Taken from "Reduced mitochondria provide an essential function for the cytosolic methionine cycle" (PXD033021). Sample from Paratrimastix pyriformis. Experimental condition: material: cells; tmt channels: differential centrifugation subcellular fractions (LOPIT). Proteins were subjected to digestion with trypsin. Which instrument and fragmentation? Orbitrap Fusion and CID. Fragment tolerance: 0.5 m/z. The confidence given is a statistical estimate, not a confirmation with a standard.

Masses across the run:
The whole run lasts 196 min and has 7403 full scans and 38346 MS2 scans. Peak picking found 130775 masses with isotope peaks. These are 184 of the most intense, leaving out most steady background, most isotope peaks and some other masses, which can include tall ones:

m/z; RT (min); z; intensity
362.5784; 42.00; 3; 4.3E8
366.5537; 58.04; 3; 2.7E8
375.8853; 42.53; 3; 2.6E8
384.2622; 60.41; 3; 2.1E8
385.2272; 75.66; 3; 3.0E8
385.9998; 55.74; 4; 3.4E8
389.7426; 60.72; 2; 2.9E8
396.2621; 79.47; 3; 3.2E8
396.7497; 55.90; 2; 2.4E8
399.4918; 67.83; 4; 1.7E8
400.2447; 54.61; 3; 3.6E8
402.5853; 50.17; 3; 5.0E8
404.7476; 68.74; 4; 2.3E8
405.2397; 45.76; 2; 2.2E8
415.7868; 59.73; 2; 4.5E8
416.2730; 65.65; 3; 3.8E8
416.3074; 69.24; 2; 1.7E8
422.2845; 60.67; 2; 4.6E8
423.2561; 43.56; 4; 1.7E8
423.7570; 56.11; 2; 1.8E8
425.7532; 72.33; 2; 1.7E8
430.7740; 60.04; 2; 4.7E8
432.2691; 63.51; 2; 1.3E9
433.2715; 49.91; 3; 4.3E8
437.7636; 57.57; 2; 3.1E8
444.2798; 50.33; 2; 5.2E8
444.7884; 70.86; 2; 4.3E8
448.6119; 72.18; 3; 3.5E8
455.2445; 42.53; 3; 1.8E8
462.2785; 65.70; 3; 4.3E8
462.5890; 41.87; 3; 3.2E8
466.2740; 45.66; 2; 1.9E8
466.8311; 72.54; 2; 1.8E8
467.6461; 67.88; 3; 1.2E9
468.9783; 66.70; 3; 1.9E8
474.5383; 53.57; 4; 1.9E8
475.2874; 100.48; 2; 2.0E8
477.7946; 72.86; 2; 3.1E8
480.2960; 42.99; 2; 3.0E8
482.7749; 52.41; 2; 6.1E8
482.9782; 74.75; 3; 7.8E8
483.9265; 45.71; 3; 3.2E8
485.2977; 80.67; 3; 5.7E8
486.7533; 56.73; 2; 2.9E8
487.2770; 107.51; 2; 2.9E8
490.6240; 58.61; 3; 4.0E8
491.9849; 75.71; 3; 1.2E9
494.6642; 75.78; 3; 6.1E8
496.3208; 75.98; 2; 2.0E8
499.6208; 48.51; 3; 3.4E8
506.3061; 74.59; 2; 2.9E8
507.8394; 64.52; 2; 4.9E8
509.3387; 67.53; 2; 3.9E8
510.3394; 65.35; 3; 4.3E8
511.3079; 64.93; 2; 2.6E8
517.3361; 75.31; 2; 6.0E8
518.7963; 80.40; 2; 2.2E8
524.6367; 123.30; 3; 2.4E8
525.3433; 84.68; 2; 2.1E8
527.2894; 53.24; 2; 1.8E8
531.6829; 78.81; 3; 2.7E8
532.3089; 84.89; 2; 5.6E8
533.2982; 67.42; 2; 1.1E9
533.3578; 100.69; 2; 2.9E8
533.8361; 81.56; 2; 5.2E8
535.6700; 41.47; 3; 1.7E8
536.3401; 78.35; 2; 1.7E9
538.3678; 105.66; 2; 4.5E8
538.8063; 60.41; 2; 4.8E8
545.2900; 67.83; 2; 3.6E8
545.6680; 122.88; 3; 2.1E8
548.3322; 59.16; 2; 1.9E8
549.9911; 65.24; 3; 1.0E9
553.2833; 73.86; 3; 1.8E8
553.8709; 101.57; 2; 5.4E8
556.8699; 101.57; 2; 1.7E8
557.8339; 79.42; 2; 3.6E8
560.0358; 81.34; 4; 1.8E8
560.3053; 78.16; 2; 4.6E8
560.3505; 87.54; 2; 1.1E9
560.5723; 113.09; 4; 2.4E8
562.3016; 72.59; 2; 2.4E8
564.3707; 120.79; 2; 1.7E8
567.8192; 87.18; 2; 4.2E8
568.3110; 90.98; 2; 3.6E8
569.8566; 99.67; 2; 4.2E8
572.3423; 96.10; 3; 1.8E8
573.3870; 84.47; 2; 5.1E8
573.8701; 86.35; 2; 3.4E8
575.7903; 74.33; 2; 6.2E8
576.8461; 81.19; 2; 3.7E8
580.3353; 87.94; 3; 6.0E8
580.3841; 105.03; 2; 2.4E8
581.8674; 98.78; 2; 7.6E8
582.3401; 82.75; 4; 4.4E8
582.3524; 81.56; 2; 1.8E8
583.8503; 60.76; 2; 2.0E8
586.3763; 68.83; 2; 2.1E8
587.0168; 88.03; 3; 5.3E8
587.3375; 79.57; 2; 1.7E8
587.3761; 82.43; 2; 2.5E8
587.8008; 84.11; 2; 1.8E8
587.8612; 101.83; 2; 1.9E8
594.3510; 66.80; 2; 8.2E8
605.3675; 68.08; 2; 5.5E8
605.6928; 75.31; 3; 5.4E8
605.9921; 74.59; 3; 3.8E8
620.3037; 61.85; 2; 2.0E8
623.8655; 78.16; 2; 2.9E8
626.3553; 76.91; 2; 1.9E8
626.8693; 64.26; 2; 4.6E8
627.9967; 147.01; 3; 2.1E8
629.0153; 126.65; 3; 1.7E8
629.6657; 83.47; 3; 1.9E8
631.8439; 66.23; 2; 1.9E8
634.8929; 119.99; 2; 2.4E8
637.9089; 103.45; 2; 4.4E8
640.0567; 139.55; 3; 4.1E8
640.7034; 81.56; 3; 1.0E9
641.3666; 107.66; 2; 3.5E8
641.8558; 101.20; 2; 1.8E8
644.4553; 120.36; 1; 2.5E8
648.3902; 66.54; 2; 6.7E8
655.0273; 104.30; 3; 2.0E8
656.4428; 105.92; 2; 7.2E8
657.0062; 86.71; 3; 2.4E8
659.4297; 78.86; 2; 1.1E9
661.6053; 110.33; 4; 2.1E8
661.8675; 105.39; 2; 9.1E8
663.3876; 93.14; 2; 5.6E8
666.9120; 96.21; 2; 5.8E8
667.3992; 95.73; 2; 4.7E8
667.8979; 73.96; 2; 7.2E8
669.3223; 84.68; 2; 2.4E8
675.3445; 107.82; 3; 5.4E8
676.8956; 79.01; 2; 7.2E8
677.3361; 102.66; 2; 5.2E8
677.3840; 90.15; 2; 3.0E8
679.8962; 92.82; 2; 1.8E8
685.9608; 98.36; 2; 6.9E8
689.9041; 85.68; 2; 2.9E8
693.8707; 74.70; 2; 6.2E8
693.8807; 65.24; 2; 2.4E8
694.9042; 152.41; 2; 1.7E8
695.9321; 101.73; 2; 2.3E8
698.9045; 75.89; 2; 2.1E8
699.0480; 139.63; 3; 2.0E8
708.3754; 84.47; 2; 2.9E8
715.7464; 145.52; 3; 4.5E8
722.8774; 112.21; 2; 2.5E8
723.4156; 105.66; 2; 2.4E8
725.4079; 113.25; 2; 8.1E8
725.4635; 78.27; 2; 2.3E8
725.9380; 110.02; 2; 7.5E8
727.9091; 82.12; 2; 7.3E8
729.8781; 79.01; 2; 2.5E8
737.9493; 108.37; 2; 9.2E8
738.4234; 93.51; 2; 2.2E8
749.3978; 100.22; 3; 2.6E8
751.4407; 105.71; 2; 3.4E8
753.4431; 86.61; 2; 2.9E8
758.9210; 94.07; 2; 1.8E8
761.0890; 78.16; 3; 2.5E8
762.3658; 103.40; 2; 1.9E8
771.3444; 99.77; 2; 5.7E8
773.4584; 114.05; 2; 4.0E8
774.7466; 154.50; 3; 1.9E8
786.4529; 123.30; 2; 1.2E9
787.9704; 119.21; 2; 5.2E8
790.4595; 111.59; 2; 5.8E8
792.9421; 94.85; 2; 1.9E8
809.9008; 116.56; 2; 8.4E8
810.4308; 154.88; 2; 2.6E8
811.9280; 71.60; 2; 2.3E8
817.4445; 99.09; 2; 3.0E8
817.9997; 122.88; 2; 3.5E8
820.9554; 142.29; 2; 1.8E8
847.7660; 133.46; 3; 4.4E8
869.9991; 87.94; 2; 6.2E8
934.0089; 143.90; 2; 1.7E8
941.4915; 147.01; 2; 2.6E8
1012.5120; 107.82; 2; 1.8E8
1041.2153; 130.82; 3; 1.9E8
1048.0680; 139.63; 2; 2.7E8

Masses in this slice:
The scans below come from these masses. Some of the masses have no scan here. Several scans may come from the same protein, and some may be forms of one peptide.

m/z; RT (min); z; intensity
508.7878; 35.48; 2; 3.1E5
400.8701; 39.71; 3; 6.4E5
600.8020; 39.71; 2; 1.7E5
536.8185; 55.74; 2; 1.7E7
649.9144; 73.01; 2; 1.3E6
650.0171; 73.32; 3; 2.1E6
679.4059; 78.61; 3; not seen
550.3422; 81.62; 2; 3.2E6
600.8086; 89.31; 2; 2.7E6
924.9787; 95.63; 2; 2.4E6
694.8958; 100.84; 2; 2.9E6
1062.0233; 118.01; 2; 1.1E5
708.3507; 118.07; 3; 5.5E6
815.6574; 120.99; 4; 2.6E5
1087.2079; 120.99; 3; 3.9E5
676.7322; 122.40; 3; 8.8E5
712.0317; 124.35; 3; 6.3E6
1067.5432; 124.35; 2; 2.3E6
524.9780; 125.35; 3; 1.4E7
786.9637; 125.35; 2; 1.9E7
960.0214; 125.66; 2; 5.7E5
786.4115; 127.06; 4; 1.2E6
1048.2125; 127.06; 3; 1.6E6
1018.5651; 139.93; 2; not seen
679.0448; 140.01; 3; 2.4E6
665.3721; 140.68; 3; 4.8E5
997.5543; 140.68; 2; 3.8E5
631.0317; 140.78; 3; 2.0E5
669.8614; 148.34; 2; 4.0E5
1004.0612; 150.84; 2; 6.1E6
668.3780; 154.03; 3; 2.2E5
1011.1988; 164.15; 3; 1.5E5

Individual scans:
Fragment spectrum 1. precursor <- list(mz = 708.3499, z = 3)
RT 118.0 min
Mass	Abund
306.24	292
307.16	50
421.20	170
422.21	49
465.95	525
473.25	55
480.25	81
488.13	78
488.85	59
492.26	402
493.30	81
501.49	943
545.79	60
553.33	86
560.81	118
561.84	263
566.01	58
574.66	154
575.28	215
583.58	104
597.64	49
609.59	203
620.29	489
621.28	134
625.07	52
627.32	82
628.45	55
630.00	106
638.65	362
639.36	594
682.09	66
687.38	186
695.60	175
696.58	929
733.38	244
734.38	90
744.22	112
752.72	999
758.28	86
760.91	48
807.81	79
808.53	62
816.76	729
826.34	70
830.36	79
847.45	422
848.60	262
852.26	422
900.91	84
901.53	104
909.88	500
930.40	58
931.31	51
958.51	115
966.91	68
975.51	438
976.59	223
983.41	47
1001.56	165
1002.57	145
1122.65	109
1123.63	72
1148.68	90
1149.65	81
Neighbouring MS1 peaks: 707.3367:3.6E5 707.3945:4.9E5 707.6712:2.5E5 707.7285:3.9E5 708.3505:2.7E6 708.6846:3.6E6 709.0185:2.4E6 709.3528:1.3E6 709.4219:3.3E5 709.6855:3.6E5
Best match: [+229.1629]-HLFMGDAFQNLQADMR (confidence 99%)
Matched peaks: 752.72 b11^2+, 501.49 b7^2+, 816.76 b12^2+, 465.95 b6^2+, 909.88 b14^2+, 620.29 y5, 975.51 y8, 847.45 y7, 852.26 b13^2+, 492.26 y4, 638.65 b9^2+, 306.24 y2, 561.84 y9^2+, 848.60 y7 M+1, 733.38 y6, 976.59 y8 M+1, 575.28 b8^2+, 421.20 y3, 1001.56 b7, 621.28 y5 M+1, 958.51 y8-NH3, 1122.65 y9, 630.00 b9-H2O^2+, 1148.68 b8, 734.38 y6 M+1, 627.32 b3, 1149.65 b8 M+1, 493.30 y4 M+1, 480.25 b2, 830.36 y7-NH3, 488.13 y8^2+, 1123.63 y9 M+1, 566.01 b8-H2O^2+, 930.40 b6, 422.21 y3 M+1

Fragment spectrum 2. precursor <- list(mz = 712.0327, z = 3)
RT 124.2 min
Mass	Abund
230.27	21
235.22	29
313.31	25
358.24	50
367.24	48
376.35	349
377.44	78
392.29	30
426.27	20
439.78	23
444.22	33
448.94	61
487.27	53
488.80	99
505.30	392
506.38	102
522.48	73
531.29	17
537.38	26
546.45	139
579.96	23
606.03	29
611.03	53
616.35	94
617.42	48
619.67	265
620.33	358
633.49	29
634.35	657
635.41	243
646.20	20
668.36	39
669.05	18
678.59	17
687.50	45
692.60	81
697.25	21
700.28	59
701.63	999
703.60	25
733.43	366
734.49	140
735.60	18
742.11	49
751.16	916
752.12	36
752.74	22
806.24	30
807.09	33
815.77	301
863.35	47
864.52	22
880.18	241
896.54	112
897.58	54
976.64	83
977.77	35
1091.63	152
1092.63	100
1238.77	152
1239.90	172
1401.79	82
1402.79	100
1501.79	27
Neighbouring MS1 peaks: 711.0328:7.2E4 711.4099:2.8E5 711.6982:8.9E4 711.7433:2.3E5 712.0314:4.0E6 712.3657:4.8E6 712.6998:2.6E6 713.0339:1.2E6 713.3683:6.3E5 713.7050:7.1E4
Best match: [+229.1629]-TLSDC[+57.0215]GLDFYVEEK[+229.1629] (confidence 99%)
Matched peaks: 701.63 b10^2+, 751.16 b11^2+, 634.35 y3, 505.30 y2, 733.43 y4, 376.35 y1, 815.77 b12^2+, 619.67 b9^2+, 635.41 y3 M+1, 880.18 b13^2+, 1091.63 b8, 1238.77 b9, 734.49 y4 M+1, 546.45 b8^2+, 896.54 y5, 506.38 y2 M+1, 1092.63 b8 M+1, 488.80 b7^2+, 616.35 y3-H2O, 976.64 b7, 1401.79 b10, 692.60 b10-H2O^2+, 377.44 y1 M+1, 522.48 y6^2+, 448.94 y5^2+, 897.58 y5 M+1, 611.03 b9-H2O^2+, 742.11 b11-H2O^2+, 367.24 y4^2+, 863.35 b6, 977.77 b7 M+1, 444.22 b2, 537.38 b8-H2O^2+, 579.96 y7^2+, 864.52 b6 M+1, 531.29 b3

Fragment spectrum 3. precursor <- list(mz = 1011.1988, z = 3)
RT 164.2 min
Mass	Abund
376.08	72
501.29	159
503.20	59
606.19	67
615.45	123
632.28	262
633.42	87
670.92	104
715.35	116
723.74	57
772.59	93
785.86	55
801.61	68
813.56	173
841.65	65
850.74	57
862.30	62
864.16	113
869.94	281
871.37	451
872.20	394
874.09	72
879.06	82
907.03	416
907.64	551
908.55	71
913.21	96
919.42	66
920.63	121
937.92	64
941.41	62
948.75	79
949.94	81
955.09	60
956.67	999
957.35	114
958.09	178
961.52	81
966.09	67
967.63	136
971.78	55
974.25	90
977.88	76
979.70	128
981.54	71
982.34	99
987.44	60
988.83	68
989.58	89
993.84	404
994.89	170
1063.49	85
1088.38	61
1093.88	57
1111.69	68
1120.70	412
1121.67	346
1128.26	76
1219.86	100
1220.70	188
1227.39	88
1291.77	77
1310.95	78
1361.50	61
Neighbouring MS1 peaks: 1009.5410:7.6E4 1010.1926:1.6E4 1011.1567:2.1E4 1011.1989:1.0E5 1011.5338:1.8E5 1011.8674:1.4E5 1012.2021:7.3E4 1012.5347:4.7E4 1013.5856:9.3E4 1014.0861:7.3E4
Best match: [+229.1629]-ASLPDAGSSLTEALQAAVLPYDEQISR (confidence 90%)
Matched peaks: 956.67 b18^2+, 871.37 b16^2+, 907.03 b17^2+, 1120.70 y9, 1121.67 y9 M+1, 632.28 y5, 813.56 a7, 501.29 b3, 615.45 y5-NH3 or b11^2+, 715.35 b13^2+, 1219.86 y10, 989.58 y8-H2O, 633.42 y5 M+1, 841.65 b7, 503.20 y4

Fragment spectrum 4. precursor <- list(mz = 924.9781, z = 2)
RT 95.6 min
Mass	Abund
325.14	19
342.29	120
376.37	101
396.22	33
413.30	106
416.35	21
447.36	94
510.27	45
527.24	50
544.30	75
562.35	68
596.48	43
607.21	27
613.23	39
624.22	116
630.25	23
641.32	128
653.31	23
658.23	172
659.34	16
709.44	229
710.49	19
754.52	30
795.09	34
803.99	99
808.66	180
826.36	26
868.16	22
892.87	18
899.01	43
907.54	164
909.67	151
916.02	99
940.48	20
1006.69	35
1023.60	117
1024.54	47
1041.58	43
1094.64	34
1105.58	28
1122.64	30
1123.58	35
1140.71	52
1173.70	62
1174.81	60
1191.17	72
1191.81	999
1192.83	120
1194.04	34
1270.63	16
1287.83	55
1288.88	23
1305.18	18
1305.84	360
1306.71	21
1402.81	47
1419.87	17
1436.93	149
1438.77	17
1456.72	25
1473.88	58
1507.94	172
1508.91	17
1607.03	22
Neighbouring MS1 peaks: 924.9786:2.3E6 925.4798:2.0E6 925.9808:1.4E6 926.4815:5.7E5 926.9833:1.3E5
Best match: NQVAMNPANTVFDAK[+229.1629] (confidence 99%)
Matched peaks: 1191.81 y9, 1305.84 y10, 709.44 y4, 808.66 y5, 1507.94 y12, 658.23 b6, 909.67 y6, 1436.93 y11, 641.32 b6-NH3, 1192.83 y9 M+1, 342.29 b3, 1023.60 y7 or b10-H2O, 413.30 b4, 376.37 y1, 803.99 y13^2+, 916.02 prec-H2O^2+, 447.36 y2, 544.30 b5, 562.35 y3, 1173.70 y9-H2O, 1473.88 b14, 1140.71 b11, 527.24 b5-NH3, 1402.81 b13, 596.48 y9^2+, 1041.58 b10, 1006.69 y7-NH3, 1123.58 b11-NH3, 1094.64 y8, 396.22 b4-NH3, 754.52 y12^2+, 1122.64 b11-H2O, 826.36 b8, 1456.72 b14-NH3, 630.25 a6, 1607.03 y13, 868.16 y14^2+, 1306.71 y10 M+1, 940.48 b9, 710.49 y4 M+1, 325.14 b3-NH3, 1508.91 y12 M+1, 1270.63 b12-NH3, 659.34 b6 M+1

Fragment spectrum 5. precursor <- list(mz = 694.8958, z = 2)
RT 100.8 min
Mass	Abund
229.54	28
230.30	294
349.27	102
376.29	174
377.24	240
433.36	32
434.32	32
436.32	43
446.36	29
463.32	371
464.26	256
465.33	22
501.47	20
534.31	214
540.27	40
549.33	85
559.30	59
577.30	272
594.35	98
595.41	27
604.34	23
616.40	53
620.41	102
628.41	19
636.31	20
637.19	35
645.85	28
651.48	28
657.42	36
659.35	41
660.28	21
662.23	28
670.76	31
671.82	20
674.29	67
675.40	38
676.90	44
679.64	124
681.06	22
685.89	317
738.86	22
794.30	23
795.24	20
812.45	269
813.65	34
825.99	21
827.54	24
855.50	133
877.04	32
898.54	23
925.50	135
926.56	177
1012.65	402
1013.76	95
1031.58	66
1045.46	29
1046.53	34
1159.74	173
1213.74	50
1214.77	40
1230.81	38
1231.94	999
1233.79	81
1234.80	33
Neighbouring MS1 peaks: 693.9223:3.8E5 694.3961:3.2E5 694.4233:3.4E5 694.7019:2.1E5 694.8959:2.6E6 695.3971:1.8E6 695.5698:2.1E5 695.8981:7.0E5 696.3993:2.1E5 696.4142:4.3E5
Best match: [+229.1629]-FSLDYASK[+229.1629] (confidence 99%)
Matched peaks: 1012.65 y7, 463.32 y2, 685.89 prec-H2O^2+, 577.30 b3, 812.45 y5, 464.26 b2, 377.24 b1, 534.31 y3, 926.56 b6, 376.29 y1, 925.50 y6, 855.50 b5, 349.27 a1, 1013.76 y7 M+1, 549.33 a3, 674.29 b4-H2O, 559.30 b3-H2O, 436.32 a2, 675.40 b4-H2O M+1, 813.65 y5 M+1, 827.54 a5, 898.54 a6, 465.33 b2 M+1

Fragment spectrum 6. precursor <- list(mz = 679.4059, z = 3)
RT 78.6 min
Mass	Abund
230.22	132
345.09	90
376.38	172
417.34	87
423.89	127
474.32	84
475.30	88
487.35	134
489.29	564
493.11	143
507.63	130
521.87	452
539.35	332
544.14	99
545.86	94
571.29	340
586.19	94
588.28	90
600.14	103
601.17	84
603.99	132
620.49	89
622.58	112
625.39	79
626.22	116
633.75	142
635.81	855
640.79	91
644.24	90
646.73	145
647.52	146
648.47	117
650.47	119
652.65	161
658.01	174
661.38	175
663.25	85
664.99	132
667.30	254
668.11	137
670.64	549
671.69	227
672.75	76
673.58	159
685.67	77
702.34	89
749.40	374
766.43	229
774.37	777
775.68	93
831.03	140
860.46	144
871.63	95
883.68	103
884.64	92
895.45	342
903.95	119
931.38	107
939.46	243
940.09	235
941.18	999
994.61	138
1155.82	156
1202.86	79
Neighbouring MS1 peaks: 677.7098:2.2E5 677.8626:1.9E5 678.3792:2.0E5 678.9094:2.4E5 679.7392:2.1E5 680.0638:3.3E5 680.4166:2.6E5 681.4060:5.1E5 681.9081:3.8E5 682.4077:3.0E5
Best match: [+229.1629]-SGDK[+229.1629]PVVQ[+0.9840]VQYK[+229.1629] (confidence 99%)
Matched peaks: 635.81 b8^2+, 774.37 y9^2+, 489.29 b3, 521.87 b6^2+, 749.40 b10^2+, 895.45 y5, 571.29 b7^2+, 539.35 y2, 667.30 y3, 766.43 y4, 376.38 y1, 673.58 prec-H2O^3+, 860.46 y11^2+, 831.03 b11^2+, 994.61 y6, 668.11 y3 M+1, 423.89 b4^2+, 685.67 b9^2+

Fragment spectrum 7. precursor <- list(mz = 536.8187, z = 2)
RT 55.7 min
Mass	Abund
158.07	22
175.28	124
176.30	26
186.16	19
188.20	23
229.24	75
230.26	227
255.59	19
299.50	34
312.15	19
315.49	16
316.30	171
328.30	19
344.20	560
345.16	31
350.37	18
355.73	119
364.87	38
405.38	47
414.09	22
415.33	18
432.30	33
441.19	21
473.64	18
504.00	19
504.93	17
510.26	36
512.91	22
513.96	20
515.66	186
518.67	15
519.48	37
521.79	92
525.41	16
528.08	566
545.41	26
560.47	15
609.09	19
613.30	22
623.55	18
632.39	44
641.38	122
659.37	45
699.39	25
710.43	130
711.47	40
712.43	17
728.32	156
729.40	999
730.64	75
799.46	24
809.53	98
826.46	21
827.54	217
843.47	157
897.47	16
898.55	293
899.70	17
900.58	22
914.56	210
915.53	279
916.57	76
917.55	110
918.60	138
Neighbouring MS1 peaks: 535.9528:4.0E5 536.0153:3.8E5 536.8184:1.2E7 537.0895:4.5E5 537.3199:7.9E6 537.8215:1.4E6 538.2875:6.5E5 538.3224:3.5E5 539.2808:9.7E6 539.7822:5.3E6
Best match: [+229.1629]-NPSLSVAR (confidence 99%)
Matched peaks: 729.40 y7, 528.08 prec-H2O^2+, 344.20 b1, 898.55 b7, 827.54 b6, 316.30 a1, 728.32 b5, 710.43 b5-H2O, 175.28 y1, 641.38 b4, 809.53 b6-H2O, 632.39 y6, 510.26 b3-H2O, 432.30 y4, 545.41 y5, 799.46 a6, 158.07 y1-NH3, 441.19 b2, 899.70 b7 M+1

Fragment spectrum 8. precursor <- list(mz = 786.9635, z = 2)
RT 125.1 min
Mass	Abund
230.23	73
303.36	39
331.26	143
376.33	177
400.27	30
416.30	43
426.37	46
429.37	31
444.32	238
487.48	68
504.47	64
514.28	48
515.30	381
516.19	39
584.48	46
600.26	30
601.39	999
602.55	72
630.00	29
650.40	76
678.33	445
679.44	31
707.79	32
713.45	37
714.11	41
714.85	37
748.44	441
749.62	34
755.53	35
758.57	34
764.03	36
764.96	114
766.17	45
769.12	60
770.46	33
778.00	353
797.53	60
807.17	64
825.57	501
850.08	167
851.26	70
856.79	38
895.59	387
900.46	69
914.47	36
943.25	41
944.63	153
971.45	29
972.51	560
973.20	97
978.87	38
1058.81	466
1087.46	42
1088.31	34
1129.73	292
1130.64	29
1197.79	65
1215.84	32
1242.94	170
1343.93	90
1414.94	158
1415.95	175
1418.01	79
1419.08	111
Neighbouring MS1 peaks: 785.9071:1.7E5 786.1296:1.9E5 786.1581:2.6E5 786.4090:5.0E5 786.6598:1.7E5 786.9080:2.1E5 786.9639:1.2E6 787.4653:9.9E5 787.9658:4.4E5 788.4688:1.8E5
Best match: [+229.1629]-TLAYFFPQK[+229.1629] (confidence 99%)
Matched peaks: 601.39 y3, 972.51 b6, 825.57 b5, 1058.81 y6, 678.33 b4, 748.44 y4, 895.59 y5, 515.30 b3, 778.00 prec-H2O^2+, 1129.73 y7, 444.32 b2, 376.33 y1, 1242.94 y8, 944.63 a6, 331.26 b1, 602.55 y3 M+1, 1197.79 b8, 504.47 y2, 797.53 a5, 426.37 b2-H2O, 584.48 y3-NH3, 416.30 a2, 516.19 b3 M+1, 303.36 a1, 749.62 y4 M+1, 679.44 b4 M+1, 1130.64 y7 M+1

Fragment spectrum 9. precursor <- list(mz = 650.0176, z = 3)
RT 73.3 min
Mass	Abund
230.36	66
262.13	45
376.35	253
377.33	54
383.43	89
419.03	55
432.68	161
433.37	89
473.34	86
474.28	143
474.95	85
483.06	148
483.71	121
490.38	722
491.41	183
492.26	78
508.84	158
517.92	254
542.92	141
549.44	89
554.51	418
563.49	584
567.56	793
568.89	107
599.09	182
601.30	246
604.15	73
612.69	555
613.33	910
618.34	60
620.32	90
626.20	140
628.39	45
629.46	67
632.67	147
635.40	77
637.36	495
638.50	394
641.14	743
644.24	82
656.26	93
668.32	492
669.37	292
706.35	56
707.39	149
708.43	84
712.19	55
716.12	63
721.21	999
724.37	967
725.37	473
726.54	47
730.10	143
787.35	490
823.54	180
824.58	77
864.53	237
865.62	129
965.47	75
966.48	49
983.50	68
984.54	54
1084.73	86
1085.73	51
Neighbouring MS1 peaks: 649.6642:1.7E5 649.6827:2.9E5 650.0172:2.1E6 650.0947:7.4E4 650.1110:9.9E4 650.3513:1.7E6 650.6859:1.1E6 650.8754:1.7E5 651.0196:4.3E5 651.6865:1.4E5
Best match: [+229.1629]-AHTEPVTC[+57.0215]VSFNK[+229.1629] (confidence 99%)
Matched peaks: 724.37 y4, 641.14 y9^2+, 490.38 y2, 563.49 b8^2+, 612.69 b9^2+, 637.36 y3, 668.32 b4, 787.35 b12^2+, 725.37 y4 M+1, 554.51 b8-H2O^2+, 376.35 y1, 864.53 b6, 491.41 y2 M+1, 823.54 y5, 432.68 b6^2+, 707.39 y4-NH3, 730.10 b11^2+, 474.28 b7-H2O^2+, 542.92 y7^2+, 865.62 b6 M+1, 656.26 b10^2+, 620.32 y3-NH3, 383.43 b5^2+, 1084.73 y7, 473.34 y2-NH3, 708.43 y4-NH3 M+1, 644.24 prec-H2O^3+, 983.50 y6, 984.54 y6 M+1, 377.33 y1 M+1, 1085.73 y7 M+1

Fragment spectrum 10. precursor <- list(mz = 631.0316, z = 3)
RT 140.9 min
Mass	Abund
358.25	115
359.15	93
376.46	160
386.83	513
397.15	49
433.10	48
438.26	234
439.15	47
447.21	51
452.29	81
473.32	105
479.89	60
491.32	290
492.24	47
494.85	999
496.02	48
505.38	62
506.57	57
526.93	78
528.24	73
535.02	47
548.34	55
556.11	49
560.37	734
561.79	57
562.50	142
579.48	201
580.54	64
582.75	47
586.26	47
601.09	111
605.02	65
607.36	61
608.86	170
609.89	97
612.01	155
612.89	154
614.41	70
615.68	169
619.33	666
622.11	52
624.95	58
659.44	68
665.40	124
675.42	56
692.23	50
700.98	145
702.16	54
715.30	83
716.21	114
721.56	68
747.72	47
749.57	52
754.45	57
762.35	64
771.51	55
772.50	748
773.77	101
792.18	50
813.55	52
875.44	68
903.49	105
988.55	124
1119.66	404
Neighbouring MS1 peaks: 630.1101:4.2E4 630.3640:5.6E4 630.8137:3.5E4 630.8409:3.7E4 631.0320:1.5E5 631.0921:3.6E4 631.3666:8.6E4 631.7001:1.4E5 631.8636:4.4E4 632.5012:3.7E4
Best match: [+229.1629]-C[+57.0215]ITSALLMPLADK[+229.1629] (confidence 99%)
Matched peaks: 494.85 b7^2+, 772.50 y5, 560.37 b8^2+, 386.83 y5^2+, 1119.66 b8, 491.32 y2, 438.26 b6^2+, 608.86 b9^2+, 700.98 b11^2+, 562.50 y3, 988.55 b7, 665.40 b10^2+, 358.25 y1-H2O, 601.09 y9^2+, 903.49 y6, 473.32 y2-H2O, 452.29 y6^2+, 875.44 b6, 762.35 b5, 754.45 y5-H2O, 675.42 y4, 492.24 y2 M+1

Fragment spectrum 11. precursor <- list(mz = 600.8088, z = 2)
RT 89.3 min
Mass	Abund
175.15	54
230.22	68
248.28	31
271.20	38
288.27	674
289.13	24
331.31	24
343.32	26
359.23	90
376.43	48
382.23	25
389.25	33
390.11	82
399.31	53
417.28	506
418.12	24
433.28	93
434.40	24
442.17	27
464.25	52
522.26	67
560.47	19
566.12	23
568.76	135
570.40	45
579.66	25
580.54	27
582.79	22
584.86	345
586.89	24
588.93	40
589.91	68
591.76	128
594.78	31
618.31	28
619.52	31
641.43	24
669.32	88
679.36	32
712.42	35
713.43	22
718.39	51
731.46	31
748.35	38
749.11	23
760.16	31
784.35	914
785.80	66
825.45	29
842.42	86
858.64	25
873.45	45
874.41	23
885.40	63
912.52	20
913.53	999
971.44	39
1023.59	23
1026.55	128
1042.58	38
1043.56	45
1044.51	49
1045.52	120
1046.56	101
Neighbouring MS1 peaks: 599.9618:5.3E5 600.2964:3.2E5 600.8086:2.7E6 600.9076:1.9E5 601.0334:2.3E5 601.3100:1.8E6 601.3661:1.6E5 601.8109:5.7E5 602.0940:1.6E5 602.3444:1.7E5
Best match: [+229.1629]-EYFDELR (confidence 99%)
Matched peaks: 913.53 b5, 784.35 b4, 288.27 y2, 417.28 y3, 1026.55 b6, 591.76 prec-H2O^2+, 359.23 b1, 669.32 b3, 842.42 y6, 522.26 b2, 885.40 a5, 175.15 y1, 399.31 y3-H2O, 271.20 y2-NH3, 679.36 y5, 825.45 y6-NH3, 641.43 a3, 418.12 y3 M+1

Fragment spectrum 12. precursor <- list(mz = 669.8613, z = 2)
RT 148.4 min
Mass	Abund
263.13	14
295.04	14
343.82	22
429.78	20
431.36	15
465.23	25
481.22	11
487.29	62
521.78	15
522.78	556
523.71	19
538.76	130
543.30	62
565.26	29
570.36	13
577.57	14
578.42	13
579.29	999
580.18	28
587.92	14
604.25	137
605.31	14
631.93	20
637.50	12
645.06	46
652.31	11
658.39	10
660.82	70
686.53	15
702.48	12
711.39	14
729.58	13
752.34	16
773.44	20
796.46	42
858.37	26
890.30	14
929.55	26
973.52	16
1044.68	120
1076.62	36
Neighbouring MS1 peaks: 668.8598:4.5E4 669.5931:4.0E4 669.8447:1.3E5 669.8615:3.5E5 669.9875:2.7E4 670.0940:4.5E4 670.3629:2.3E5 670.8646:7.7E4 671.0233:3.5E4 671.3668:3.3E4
Best match: [+229.1629]-EALPAFDAIY (confidence 90%)
Matched peaks: 1044.68 b8, 660.82 prec-H2O^2+, 543.30 b3, 796.46 y7, 858.37 b6

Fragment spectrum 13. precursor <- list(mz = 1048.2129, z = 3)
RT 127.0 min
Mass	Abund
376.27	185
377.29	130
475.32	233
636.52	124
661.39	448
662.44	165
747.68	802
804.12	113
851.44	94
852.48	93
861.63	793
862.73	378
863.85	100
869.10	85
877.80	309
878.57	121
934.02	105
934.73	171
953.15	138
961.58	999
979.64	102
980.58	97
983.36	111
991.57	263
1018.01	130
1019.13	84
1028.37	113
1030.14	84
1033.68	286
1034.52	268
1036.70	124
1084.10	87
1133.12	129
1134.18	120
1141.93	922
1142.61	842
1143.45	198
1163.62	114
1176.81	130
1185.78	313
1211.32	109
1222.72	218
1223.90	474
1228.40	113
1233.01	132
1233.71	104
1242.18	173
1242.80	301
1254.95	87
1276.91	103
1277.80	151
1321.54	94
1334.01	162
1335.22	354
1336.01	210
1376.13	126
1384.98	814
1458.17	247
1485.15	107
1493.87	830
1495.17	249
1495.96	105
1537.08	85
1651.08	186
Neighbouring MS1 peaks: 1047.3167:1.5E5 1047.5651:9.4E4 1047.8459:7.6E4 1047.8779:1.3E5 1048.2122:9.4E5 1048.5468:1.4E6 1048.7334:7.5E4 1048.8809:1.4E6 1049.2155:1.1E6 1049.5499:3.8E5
Best match: [+229.1629]-FTSASGAQQDRDIFLNEGDSIWVK[+229.1629] (confidence 99%)
Matched peaks: 1141.93 b19^2+, 1493.87 b12, 747.68 b12^2+, 861.63 y5, 661.39 y3, 862.73 y5 M+1, 877.80 b14^2+, 1033.68 y7, 475.32 y2, 1222.72 b10, 376.27 y1, 662.44 y3 M+1, 636.52 b4, 804.12 b13^2+, 934.02 b15^2+, 1276.91 y9, 979.64 b8, 851.44 b7, 1084.10 b18^2+, 1537.08 y11

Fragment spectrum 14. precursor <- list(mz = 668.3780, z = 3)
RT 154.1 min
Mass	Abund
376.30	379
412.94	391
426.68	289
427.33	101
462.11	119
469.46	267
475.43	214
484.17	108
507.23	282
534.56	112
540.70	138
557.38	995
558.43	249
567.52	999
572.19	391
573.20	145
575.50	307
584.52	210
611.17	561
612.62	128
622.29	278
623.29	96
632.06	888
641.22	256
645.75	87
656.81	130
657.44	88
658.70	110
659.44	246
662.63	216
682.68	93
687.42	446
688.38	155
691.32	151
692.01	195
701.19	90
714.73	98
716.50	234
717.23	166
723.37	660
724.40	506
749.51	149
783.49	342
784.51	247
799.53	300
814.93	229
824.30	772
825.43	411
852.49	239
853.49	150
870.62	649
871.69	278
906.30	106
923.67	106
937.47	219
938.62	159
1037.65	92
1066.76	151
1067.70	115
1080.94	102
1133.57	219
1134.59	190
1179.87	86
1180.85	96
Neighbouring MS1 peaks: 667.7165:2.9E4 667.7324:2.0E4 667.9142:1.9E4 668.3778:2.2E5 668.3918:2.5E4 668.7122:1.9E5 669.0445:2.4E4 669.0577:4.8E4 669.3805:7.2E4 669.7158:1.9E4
Best match: [+229.1629]-IVDILSPVLHDFSYR (confidence 99%)
Matched peaks: 567.52 y9^2+, 557.38 b3, 824.30 y6, 870.62 b6, 611.17 y10^2+, 687.42 y5, 825.43 y6 M+1, 412.94 y6^2+, 572.19 y4, 783.49 b5, 871.69 b6 M+1, 469.46 y7^2+, 558.43 b3 M+1, 852.49 b6-H2O, 716.50 b11^2+, 1133.57 y9, 937.47 y7, 662.63 prec-H2O^3+, 475.43 b7-H2O^2+, 1134.59 y9 M+1, 938.62 y7 M+1, 688.38 y5 M+1, 1066.76 b8, 853.49 b6-H2O M+1, 573.20 y4 M+1, 1067.70 b8 M+1, 1179.87 b9

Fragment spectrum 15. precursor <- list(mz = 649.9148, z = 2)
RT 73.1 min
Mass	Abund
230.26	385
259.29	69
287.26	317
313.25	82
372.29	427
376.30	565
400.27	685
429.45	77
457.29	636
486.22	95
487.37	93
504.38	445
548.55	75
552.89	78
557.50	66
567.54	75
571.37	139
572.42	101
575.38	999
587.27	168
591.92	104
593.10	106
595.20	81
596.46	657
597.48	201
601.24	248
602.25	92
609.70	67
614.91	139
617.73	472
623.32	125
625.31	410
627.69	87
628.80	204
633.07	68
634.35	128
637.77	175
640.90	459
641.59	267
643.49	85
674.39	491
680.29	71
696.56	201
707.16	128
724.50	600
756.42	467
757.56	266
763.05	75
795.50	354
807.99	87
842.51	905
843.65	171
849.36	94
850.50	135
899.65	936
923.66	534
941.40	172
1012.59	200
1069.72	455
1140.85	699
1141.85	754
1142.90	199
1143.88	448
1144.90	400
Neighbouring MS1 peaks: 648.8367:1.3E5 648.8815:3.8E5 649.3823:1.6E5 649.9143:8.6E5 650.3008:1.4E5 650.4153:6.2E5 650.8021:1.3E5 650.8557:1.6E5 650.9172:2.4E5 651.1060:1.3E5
Best match: [+229.1629]-GLGPAVAQK[+229.1629] (confidence 99%)
Matched peaks: 575.38 y3, 899.65 y7, 842.51 y6, 400.27 b2, 457.29 b3, 724.50 b6, 376.30 y1, 923.66 b8, 674.39 y4, 640.90 prec-H2O^2+, 504.38 y2, 372.29 a2, 625.31 b5, 795.50 b7, 287.26 b1, 1012.59 y8, 843.65 y6 M+1, 429.45 a3, 259.29 a1, 557.50 y3-H2O

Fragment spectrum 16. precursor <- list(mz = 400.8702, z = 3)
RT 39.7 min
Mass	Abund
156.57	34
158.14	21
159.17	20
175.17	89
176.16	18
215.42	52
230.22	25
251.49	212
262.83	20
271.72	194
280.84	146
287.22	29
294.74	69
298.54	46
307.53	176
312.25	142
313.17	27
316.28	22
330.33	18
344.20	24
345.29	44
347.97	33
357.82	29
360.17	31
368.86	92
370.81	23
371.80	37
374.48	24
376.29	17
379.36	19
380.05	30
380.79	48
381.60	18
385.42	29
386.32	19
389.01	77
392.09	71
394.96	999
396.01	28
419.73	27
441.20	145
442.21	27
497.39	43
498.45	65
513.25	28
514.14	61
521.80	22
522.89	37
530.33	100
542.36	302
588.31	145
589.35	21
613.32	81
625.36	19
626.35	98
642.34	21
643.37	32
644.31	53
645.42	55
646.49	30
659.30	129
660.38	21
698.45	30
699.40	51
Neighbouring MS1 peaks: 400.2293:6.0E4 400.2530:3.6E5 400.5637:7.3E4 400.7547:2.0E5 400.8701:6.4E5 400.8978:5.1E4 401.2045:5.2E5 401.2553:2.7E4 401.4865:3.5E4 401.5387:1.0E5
Best match: [+229.1629]-DGWATEHR (confidence 99%)
Matched peaks: 394.96 prec-H2O^3+, 542.36 y4, 271.72 y4^2+, 307.53 y5^2+, 588.31 b3, 441.20 y3, 312.25 y2, 659.30 b4, 175.17 y1, 613.32 y5, 345.29 b1, 442.21 y3 M+1, 660.38 b4 M+1, 158.14 y1-NH3, 589.35 b3 M+1

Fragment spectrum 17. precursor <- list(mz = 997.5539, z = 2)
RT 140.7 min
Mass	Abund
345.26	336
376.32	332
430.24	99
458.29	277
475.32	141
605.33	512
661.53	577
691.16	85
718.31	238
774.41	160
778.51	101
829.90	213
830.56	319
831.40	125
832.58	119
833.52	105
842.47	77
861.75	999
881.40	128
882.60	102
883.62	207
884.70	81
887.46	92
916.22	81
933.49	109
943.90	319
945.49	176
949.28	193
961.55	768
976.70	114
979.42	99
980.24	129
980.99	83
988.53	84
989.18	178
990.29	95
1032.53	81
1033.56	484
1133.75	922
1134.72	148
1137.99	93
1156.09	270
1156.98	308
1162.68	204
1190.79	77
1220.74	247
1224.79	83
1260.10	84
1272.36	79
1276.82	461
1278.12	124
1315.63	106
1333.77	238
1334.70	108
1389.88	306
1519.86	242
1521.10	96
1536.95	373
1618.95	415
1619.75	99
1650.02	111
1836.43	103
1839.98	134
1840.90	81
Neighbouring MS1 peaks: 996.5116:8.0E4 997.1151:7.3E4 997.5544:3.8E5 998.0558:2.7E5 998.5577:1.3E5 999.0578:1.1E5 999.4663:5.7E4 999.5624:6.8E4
Relative to scan 13, the neutral mass is about 1148.52 Da lighter. Recurring here: that scan's y1, y2, y3, y5, y7, y9 and y11. Moved by the same mass: that scan's b12 to 345.26 (b1 here).
Best match: [+229.1629]-DIFLNEGDSIWVK[+229.1629] (confidence 99%)
Matched peaks: 861.75 y5, 1133.75 b8, 961.55 b6, 661.53 y3, 605.33 b3, 1033.56 y7, 1276.82 y9, 1618.95 b12, 1536.95 y11, 345.26 b1, 376.32 y1, 1389.88 y10, 458.29 b2, 1220.74 b9, 1519.86 b11, 1333.77 b10, 1162.68 y8, 1134.72 b8 M+1, 475.32 y2, 832.58 b5, 976.70 y6, 1650.02 y12, 1334.70 b10 M+1, 430.24 a2, 988.53 prec-H2O^2+

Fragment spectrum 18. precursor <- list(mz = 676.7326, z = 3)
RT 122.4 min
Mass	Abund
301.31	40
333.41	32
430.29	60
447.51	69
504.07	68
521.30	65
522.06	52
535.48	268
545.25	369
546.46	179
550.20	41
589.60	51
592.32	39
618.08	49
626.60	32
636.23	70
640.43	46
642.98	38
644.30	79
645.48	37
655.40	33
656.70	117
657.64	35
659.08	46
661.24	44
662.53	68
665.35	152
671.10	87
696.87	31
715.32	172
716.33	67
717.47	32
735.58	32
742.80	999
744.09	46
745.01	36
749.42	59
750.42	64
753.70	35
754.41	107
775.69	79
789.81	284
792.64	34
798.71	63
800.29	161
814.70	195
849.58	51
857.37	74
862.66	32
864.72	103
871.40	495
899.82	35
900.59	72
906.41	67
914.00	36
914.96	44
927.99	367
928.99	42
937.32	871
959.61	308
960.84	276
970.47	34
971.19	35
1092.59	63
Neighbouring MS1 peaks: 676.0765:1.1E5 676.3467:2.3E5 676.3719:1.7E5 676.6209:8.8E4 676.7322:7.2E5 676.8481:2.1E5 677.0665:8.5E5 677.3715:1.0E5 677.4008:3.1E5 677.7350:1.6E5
Best match: [+229.1629]-AEDVAVVRPLLNAYLR (confidence 99%)
Matched peaks: 742.80 y13^2+, 871.40 b14^2+, 545.25 b3, 927.99 b15^2+, 959.61 y8, 789.81 b13^2+, 535.48 b8^2+, 715.32 b5, 800.29 y14^2+, 754.41 b12^2+, 864.72 y15^2+, 671.10 prec-H2O^3+, 644.30 b4, 636.23 y5, 716.33 b5 M+1, 430.29 b2, 749.42 y6, 640.43 b10^2+, 301.31 b1, 645.48 b4 M+1, 696.87 b11^2+

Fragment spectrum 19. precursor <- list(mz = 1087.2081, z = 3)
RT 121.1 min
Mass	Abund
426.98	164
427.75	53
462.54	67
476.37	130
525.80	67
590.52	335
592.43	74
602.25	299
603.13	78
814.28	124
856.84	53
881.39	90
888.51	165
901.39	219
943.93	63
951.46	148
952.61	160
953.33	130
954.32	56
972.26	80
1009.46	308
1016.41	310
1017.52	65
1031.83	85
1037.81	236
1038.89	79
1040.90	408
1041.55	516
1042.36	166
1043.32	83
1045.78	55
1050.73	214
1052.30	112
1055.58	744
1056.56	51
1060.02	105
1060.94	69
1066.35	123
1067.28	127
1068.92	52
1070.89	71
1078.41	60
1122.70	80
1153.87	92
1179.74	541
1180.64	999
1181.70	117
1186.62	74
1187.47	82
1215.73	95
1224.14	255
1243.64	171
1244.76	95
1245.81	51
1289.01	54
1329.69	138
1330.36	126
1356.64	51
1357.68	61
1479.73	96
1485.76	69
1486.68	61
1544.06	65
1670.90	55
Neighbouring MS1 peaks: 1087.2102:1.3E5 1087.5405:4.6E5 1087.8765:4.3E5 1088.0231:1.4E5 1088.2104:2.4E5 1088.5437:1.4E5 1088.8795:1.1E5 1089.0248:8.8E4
Best match: [+229.1629]-GPAHLFVVEPPSEADQLGGLDSPDPNTDR (confidence 99%)
Matched peaks: 1179.74 b9, 1040.90 y20^2+, 590.52 b9^2+, 1016.41 y9, 1009.46 b17^2+, 602.25 y5, 1037.81 b18^2+, 901.39 y8, 1050.73 b8, 1243.64 y12, 888.51 b15^2+, 426.98 b6^2+, 952.61 b16^2+, 951.46 b7, 1329.69 b24^2+, 476.37 b7^2+, 814.28 y7, 1066.35 b19^2+, 1244.76 y12 M+1, 1122.70 b20^2+, 603.13 y5 M+1, 592.43 b4, 1186.62 y11, 1485.76 b27^2+, 525.80 b8^2+, 1017.52 y9 M+1, 1670.90 y16, 1356.64 y13

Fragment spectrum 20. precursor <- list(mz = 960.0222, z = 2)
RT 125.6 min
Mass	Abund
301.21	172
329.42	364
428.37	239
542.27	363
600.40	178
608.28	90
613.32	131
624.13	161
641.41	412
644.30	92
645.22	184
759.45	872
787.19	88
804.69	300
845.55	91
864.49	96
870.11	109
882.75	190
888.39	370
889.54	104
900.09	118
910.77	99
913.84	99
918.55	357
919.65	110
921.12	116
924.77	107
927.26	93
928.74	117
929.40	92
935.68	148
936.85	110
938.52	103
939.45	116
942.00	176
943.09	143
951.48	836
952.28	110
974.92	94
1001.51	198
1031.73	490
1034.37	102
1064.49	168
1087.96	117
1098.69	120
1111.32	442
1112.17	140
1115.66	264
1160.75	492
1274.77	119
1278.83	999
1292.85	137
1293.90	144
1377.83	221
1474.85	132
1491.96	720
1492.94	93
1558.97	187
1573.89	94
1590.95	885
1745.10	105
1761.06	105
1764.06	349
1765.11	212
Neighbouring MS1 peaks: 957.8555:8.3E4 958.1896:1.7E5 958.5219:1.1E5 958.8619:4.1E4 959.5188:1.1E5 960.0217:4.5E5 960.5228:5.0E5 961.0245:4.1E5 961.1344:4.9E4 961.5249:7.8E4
Best match: [+229.1629]-VVNVYNIENGNLWR (confidence 99%)
Matched peaks: 1278.83 y10, 1590.95 y13, 759.45 y6, 951.48 prec-H2O^2+, 1491.96 y12, 1160.75 b8, 1031.73 b7, 641.41 b4, 888.39 y7, 329.42 b1, 542.27 b3, 918.55 b6, 804.69 b5, 1115.66 y9, 428.37 b2, 1377.83 y11, 1001.51 y8, 1558.97 b12, 645.22 y5, 301.21 a1, 1474.85 y12-NH3, 1098.69 y9-NH3, 1274.77 b9, 919.65 b6 M+1, 1745.10 b13, 889.54 y7 M+1, 1573.89 y13-NH3, 1492.94 y12 M+1

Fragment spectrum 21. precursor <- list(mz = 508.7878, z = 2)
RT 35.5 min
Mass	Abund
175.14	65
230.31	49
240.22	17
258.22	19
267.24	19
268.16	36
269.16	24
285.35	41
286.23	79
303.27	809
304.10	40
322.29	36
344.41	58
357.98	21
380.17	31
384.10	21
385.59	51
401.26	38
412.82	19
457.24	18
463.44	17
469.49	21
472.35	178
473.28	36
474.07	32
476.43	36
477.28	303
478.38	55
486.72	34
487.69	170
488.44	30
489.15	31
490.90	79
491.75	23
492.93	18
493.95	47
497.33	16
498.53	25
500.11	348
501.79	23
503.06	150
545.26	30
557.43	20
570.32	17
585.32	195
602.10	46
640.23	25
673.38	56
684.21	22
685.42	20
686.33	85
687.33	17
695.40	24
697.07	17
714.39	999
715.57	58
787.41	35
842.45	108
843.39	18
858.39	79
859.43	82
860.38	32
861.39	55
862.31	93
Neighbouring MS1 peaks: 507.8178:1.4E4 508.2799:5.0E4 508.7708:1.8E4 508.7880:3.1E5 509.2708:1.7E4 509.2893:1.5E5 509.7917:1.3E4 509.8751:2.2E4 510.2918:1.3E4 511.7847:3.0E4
Best match: [+229.1629]-NGALEQR (confidence 80%)
Matched peaks: 714.39 b5, 303.27 y2, 500.11 prec-H2O^2+, 585.32 b4, 472.35 b3, 842.45 b6, 686.33 a5, 286.23 y2-NH3, 175.14 y1, 715.57 b5 M+1, 673.38 y6, 401.26 b2, 473.28 b3 M+1, 545.26 y4, 843.39 b6 M+1

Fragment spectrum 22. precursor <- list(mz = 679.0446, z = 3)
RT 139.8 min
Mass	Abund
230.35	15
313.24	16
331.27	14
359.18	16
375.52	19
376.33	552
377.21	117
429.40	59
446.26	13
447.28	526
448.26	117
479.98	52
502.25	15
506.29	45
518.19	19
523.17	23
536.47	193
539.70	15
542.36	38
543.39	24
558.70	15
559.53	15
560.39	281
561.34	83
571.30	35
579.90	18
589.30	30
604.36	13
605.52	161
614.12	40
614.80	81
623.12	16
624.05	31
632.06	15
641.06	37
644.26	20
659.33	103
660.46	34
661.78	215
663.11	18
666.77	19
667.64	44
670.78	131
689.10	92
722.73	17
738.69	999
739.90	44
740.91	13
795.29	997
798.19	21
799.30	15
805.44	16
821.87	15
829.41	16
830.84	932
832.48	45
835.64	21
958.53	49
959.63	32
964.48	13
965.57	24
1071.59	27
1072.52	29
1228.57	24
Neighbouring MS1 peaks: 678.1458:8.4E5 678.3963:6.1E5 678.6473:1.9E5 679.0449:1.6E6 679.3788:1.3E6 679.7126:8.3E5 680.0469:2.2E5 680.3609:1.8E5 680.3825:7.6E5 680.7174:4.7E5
Best match: [+229.1629]-EFPPEEISSMVLAK[+229.1629] (confidence 99%)
Matched peaks: 738.69 b11^2+, 795.29 b12^2+, 830.84 b13^2+, 376.33 y1, 447.28 y2, 560.39 y3, 536.47 b7^2+, 377.21 y1 M+1, 448.26 y2 M+1, 659.33 y4 or y10-H2O^2+, 689.10 b10^2+, 561.34 y3 M+1, 614.80 b9-H2O^2+ or b9-NH3^2+, 958.53 b6, 506.29 b2, 542.36 y3-H2O, 959.63 b6 M+1, 1071.59 b7

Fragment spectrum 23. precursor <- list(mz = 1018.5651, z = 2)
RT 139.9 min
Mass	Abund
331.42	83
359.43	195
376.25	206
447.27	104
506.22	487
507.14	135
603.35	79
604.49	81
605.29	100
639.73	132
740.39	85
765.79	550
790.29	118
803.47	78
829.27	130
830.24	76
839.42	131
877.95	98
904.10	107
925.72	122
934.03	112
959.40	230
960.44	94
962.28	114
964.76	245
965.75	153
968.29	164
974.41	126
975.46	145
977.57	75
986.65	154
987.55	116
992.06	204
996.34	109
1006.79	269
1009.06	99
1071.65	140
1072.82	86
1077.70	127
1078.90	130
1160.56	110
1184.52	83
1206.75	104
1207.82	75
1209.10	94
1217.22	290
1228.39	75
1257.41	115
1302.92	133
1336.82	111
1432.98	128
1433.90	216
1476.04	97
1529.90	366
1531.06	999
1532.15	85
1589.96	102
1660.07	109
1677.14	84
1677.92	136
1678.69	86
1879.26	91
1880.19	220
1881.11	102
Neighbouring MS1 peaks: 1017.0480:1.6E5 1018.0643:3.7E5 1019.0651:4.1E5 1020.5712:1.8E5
Best match: [+229.1629]-EFPPEEISSMVLAK[+229.1629] as its M+1 isotope (confidence 99%)
Matched peaks: 765.79 y12^2+, 506.22 b2, 1529.90 y12, 964.76 y7, 376.25 y1, 359.43 b1 or y1-NH3, 965.75 y7 M+1, 1071.65 b7, 507.14 b2 M+1, 829.27 b5, 1432.98 y11, 1077.70 y8, 1660.07 b13 or y13-NH3, 1206.75 y9, 447.27 y2, 1009.06 prec-H2O^2+, 1072.82 b7 M+1, 1677.14 y13, 331.42 a1, 603.35 b3, 830.24 b5 M+1, 1207.82 y9 M+1

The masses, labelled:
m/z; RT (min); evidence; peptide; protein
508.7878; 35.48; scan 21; [+229.1629]-NGALEQR (uncertain); Uncharacterized protein (A0ABQ8USD3), if the peptide is right
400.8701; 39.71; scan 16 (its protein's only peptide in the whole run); [+229.1629]-DGWATEHR; Proteasome activator subunit 4 (A0ABQ8UHL2) (rests on one peptide)
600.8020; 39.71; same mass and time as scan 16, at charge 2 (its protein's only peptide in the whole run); [+229.1629]-DGWATEHR; Proteasome activator subunit 4 (A0ABQ8UHL2) (rests on one peptide)
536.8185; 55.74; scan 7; [+229.1629]-NPSLSVAR; Uncharacterized protein (A0ABQ8UW42)
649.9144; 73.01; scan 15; [+229.1629]-GLGPAVAQK[+229.1629]; Uncharacterized protein (A0ABQ8UW42)
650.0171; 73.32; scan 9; [+229.1629]-AHTEPVTC[+57.0215]VSFNK[+229.1629]; WDR5-like beta-propeller domain-containing protein (A0ABQ8UG56)
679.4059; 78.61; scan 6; [+229.1629]-SGDK[+229.1629]PVVQ[+0.9840]VQYK[+229.1629]; Uncharacterized protein (A0ABQ8UW42)
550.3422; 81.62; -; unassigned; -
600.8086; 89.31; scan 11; [+229.1629]-EYFDELR; Glycylpeptide N-tetradecanoyltransferase (A0ABQ8URS0)
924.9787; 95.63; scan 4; NQVAMNPANTVFDAK[+229.1629]; Uncharacterized protein (A0ABQ8UW42)
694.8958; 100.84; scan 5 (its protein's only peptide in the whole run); [+229.1629]-FSLDYASK[+229.1629]; At4g15545-like C-terminal domain-containing protein (A0ABQ8URG9) (rests on one peptide)
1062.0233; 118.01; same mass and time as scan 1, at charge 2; [+229.1629]-HLFMGDAFQNLQADMR; Uncharacterized protein (A0ABQ8UW42)
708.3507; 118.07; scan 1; [+229.1629]-HLFMGDAFQNLQADMR; Uncharacterized protein (A0ABQ8UW42)
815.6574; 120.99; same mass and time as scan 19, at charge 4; [+229.1629]-GPAHLFVVEPPSEADQLGGLDSPDPNTDR; Uncharacterized protein (A0ABQ8USD3)
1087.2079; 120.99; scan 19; [+229.1629]-GPAHLFVVEPPSEADQLGGLDSPDPNTDR; Uncharacterized protein (A0ABQ8USD3)
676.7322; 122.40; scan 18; [+229.1629]-AEDVAVVRPLLNAYLR; Glycylpeptide N-tetradecanoyltransferase (A0ABQ8URS0)
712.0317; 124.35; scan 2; [+229.1629]-TLSDC[+57.0215]GLDFYVEEK[+229.1629]; Uncharacterized protein (A0ABQ8UW42)
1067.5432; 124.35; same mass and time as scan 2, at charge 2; [+229.1629]-TLSDC[+57.0215]GLDFYVEEK[+229.1629]; Uncharacterized protein (A0ABQ8UW42)
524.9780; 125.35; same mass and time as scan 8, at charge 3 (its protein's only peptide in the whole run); [+229.1629]-TLAYFFPQK[+229.1629]; CPBP family intramembrane metalloprotease (A0ABQ8UWB1) (rests on one peptide)
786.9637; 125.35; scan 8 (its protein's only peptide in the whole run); [+229.1629]-TLAYFFPQK[+229.1629]; CPBP family intramembrane metalloprotease (A0ABQ8UWB1) (rests on one peptide)
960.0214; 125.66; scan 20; [+229.1629]-VVNVYNIENGNLWR; WDR5-like beta-propeller domain-containing protein (A0ABQ8UG56)
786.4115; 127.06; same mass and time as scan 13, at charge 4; [+229.1629]-FTSASGAQQDRDIFLNEGDSIWVK[+229.1629]; Uncharacterized protein (A0ABQ8UW42)
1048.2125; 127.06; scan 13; [+229.1629]-FTSASGAQQDRDIFLNEGDSIWVK[+229.1629]; Uncharacterized protein (A0ABQ8UW42)
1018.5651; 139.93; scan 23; [+229.1629]-EFPPEEISSMVLAK[+229.1629] as its M+1 isotope; Uncharacterized protein (A0ABQ8UW42)
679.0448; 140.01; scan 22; [+229.1629]-EFPPEEISSMVLAK[+229.1629]; Uncharacterized protein (A0ABQ8UW42)
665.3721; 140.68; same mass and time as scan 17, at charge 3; [+229.1629]-DIFLNEGDSIWVK[+229.1629]; Uncharacterized protein (A0ABQ8UW42)
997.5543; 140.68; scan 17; [+229.1629]-DIFLNEGDSIWVK[+229.1629]; Uncharacterized protein (A0ABQ8UW42)
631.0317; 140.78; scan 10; [+229.1629]-C[+57.0215]ITSALLMPLADK[+229.1629]; WDR5-like beta-propeller domain-containing protein (A0ABQ8UG56)
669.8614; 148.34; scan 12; [+229.1629]-EALPAFDAIY; Uncharacterized protein (A0ABQ8UW42)
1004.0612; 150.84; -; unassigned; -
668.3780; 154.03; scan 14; [+229.1629]-IVDILSPVLHDFSYR; Uncharacterized protein (A0ABQ8UW42)
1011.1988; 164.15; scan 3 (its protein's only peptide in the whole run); [+229.1629]-ASLPDAGSSLTEALQAAVLPYDEQISR; Kinesin-like protein (A0ABQ8UE59) (rests on one peptide)

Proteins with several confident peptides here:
- Scans 1, 2, 4, 6, 7, 12, 13, 14, 15, 17, 22 and 23: 11 peptides of Uncharacterized protein (PAPYR_829, A0ABQ8UW42). These scans cover residues 122-131, 178-186, 199-212, 265-272, 304-318, 336-359, 362-377, 741-755, 782-793 and 798-811 of its 898 residues.
- Scans 9, 10 and 20: 3 peptides of WDR5-like beta-propeller domain-containing protein (PAPYR_7783, A0ABQ8UG56). These scans cover residues 29-42, 136-148 and 228-240 of its 612 residues.
- Scans 11 and 18: 2 peptides of Glycylpeptide N-tetradecanoyltransferase (PAPYR_1503, A0ABQ8URS0). These scans cover residues 146-161 and 306-312 of its 342 residues.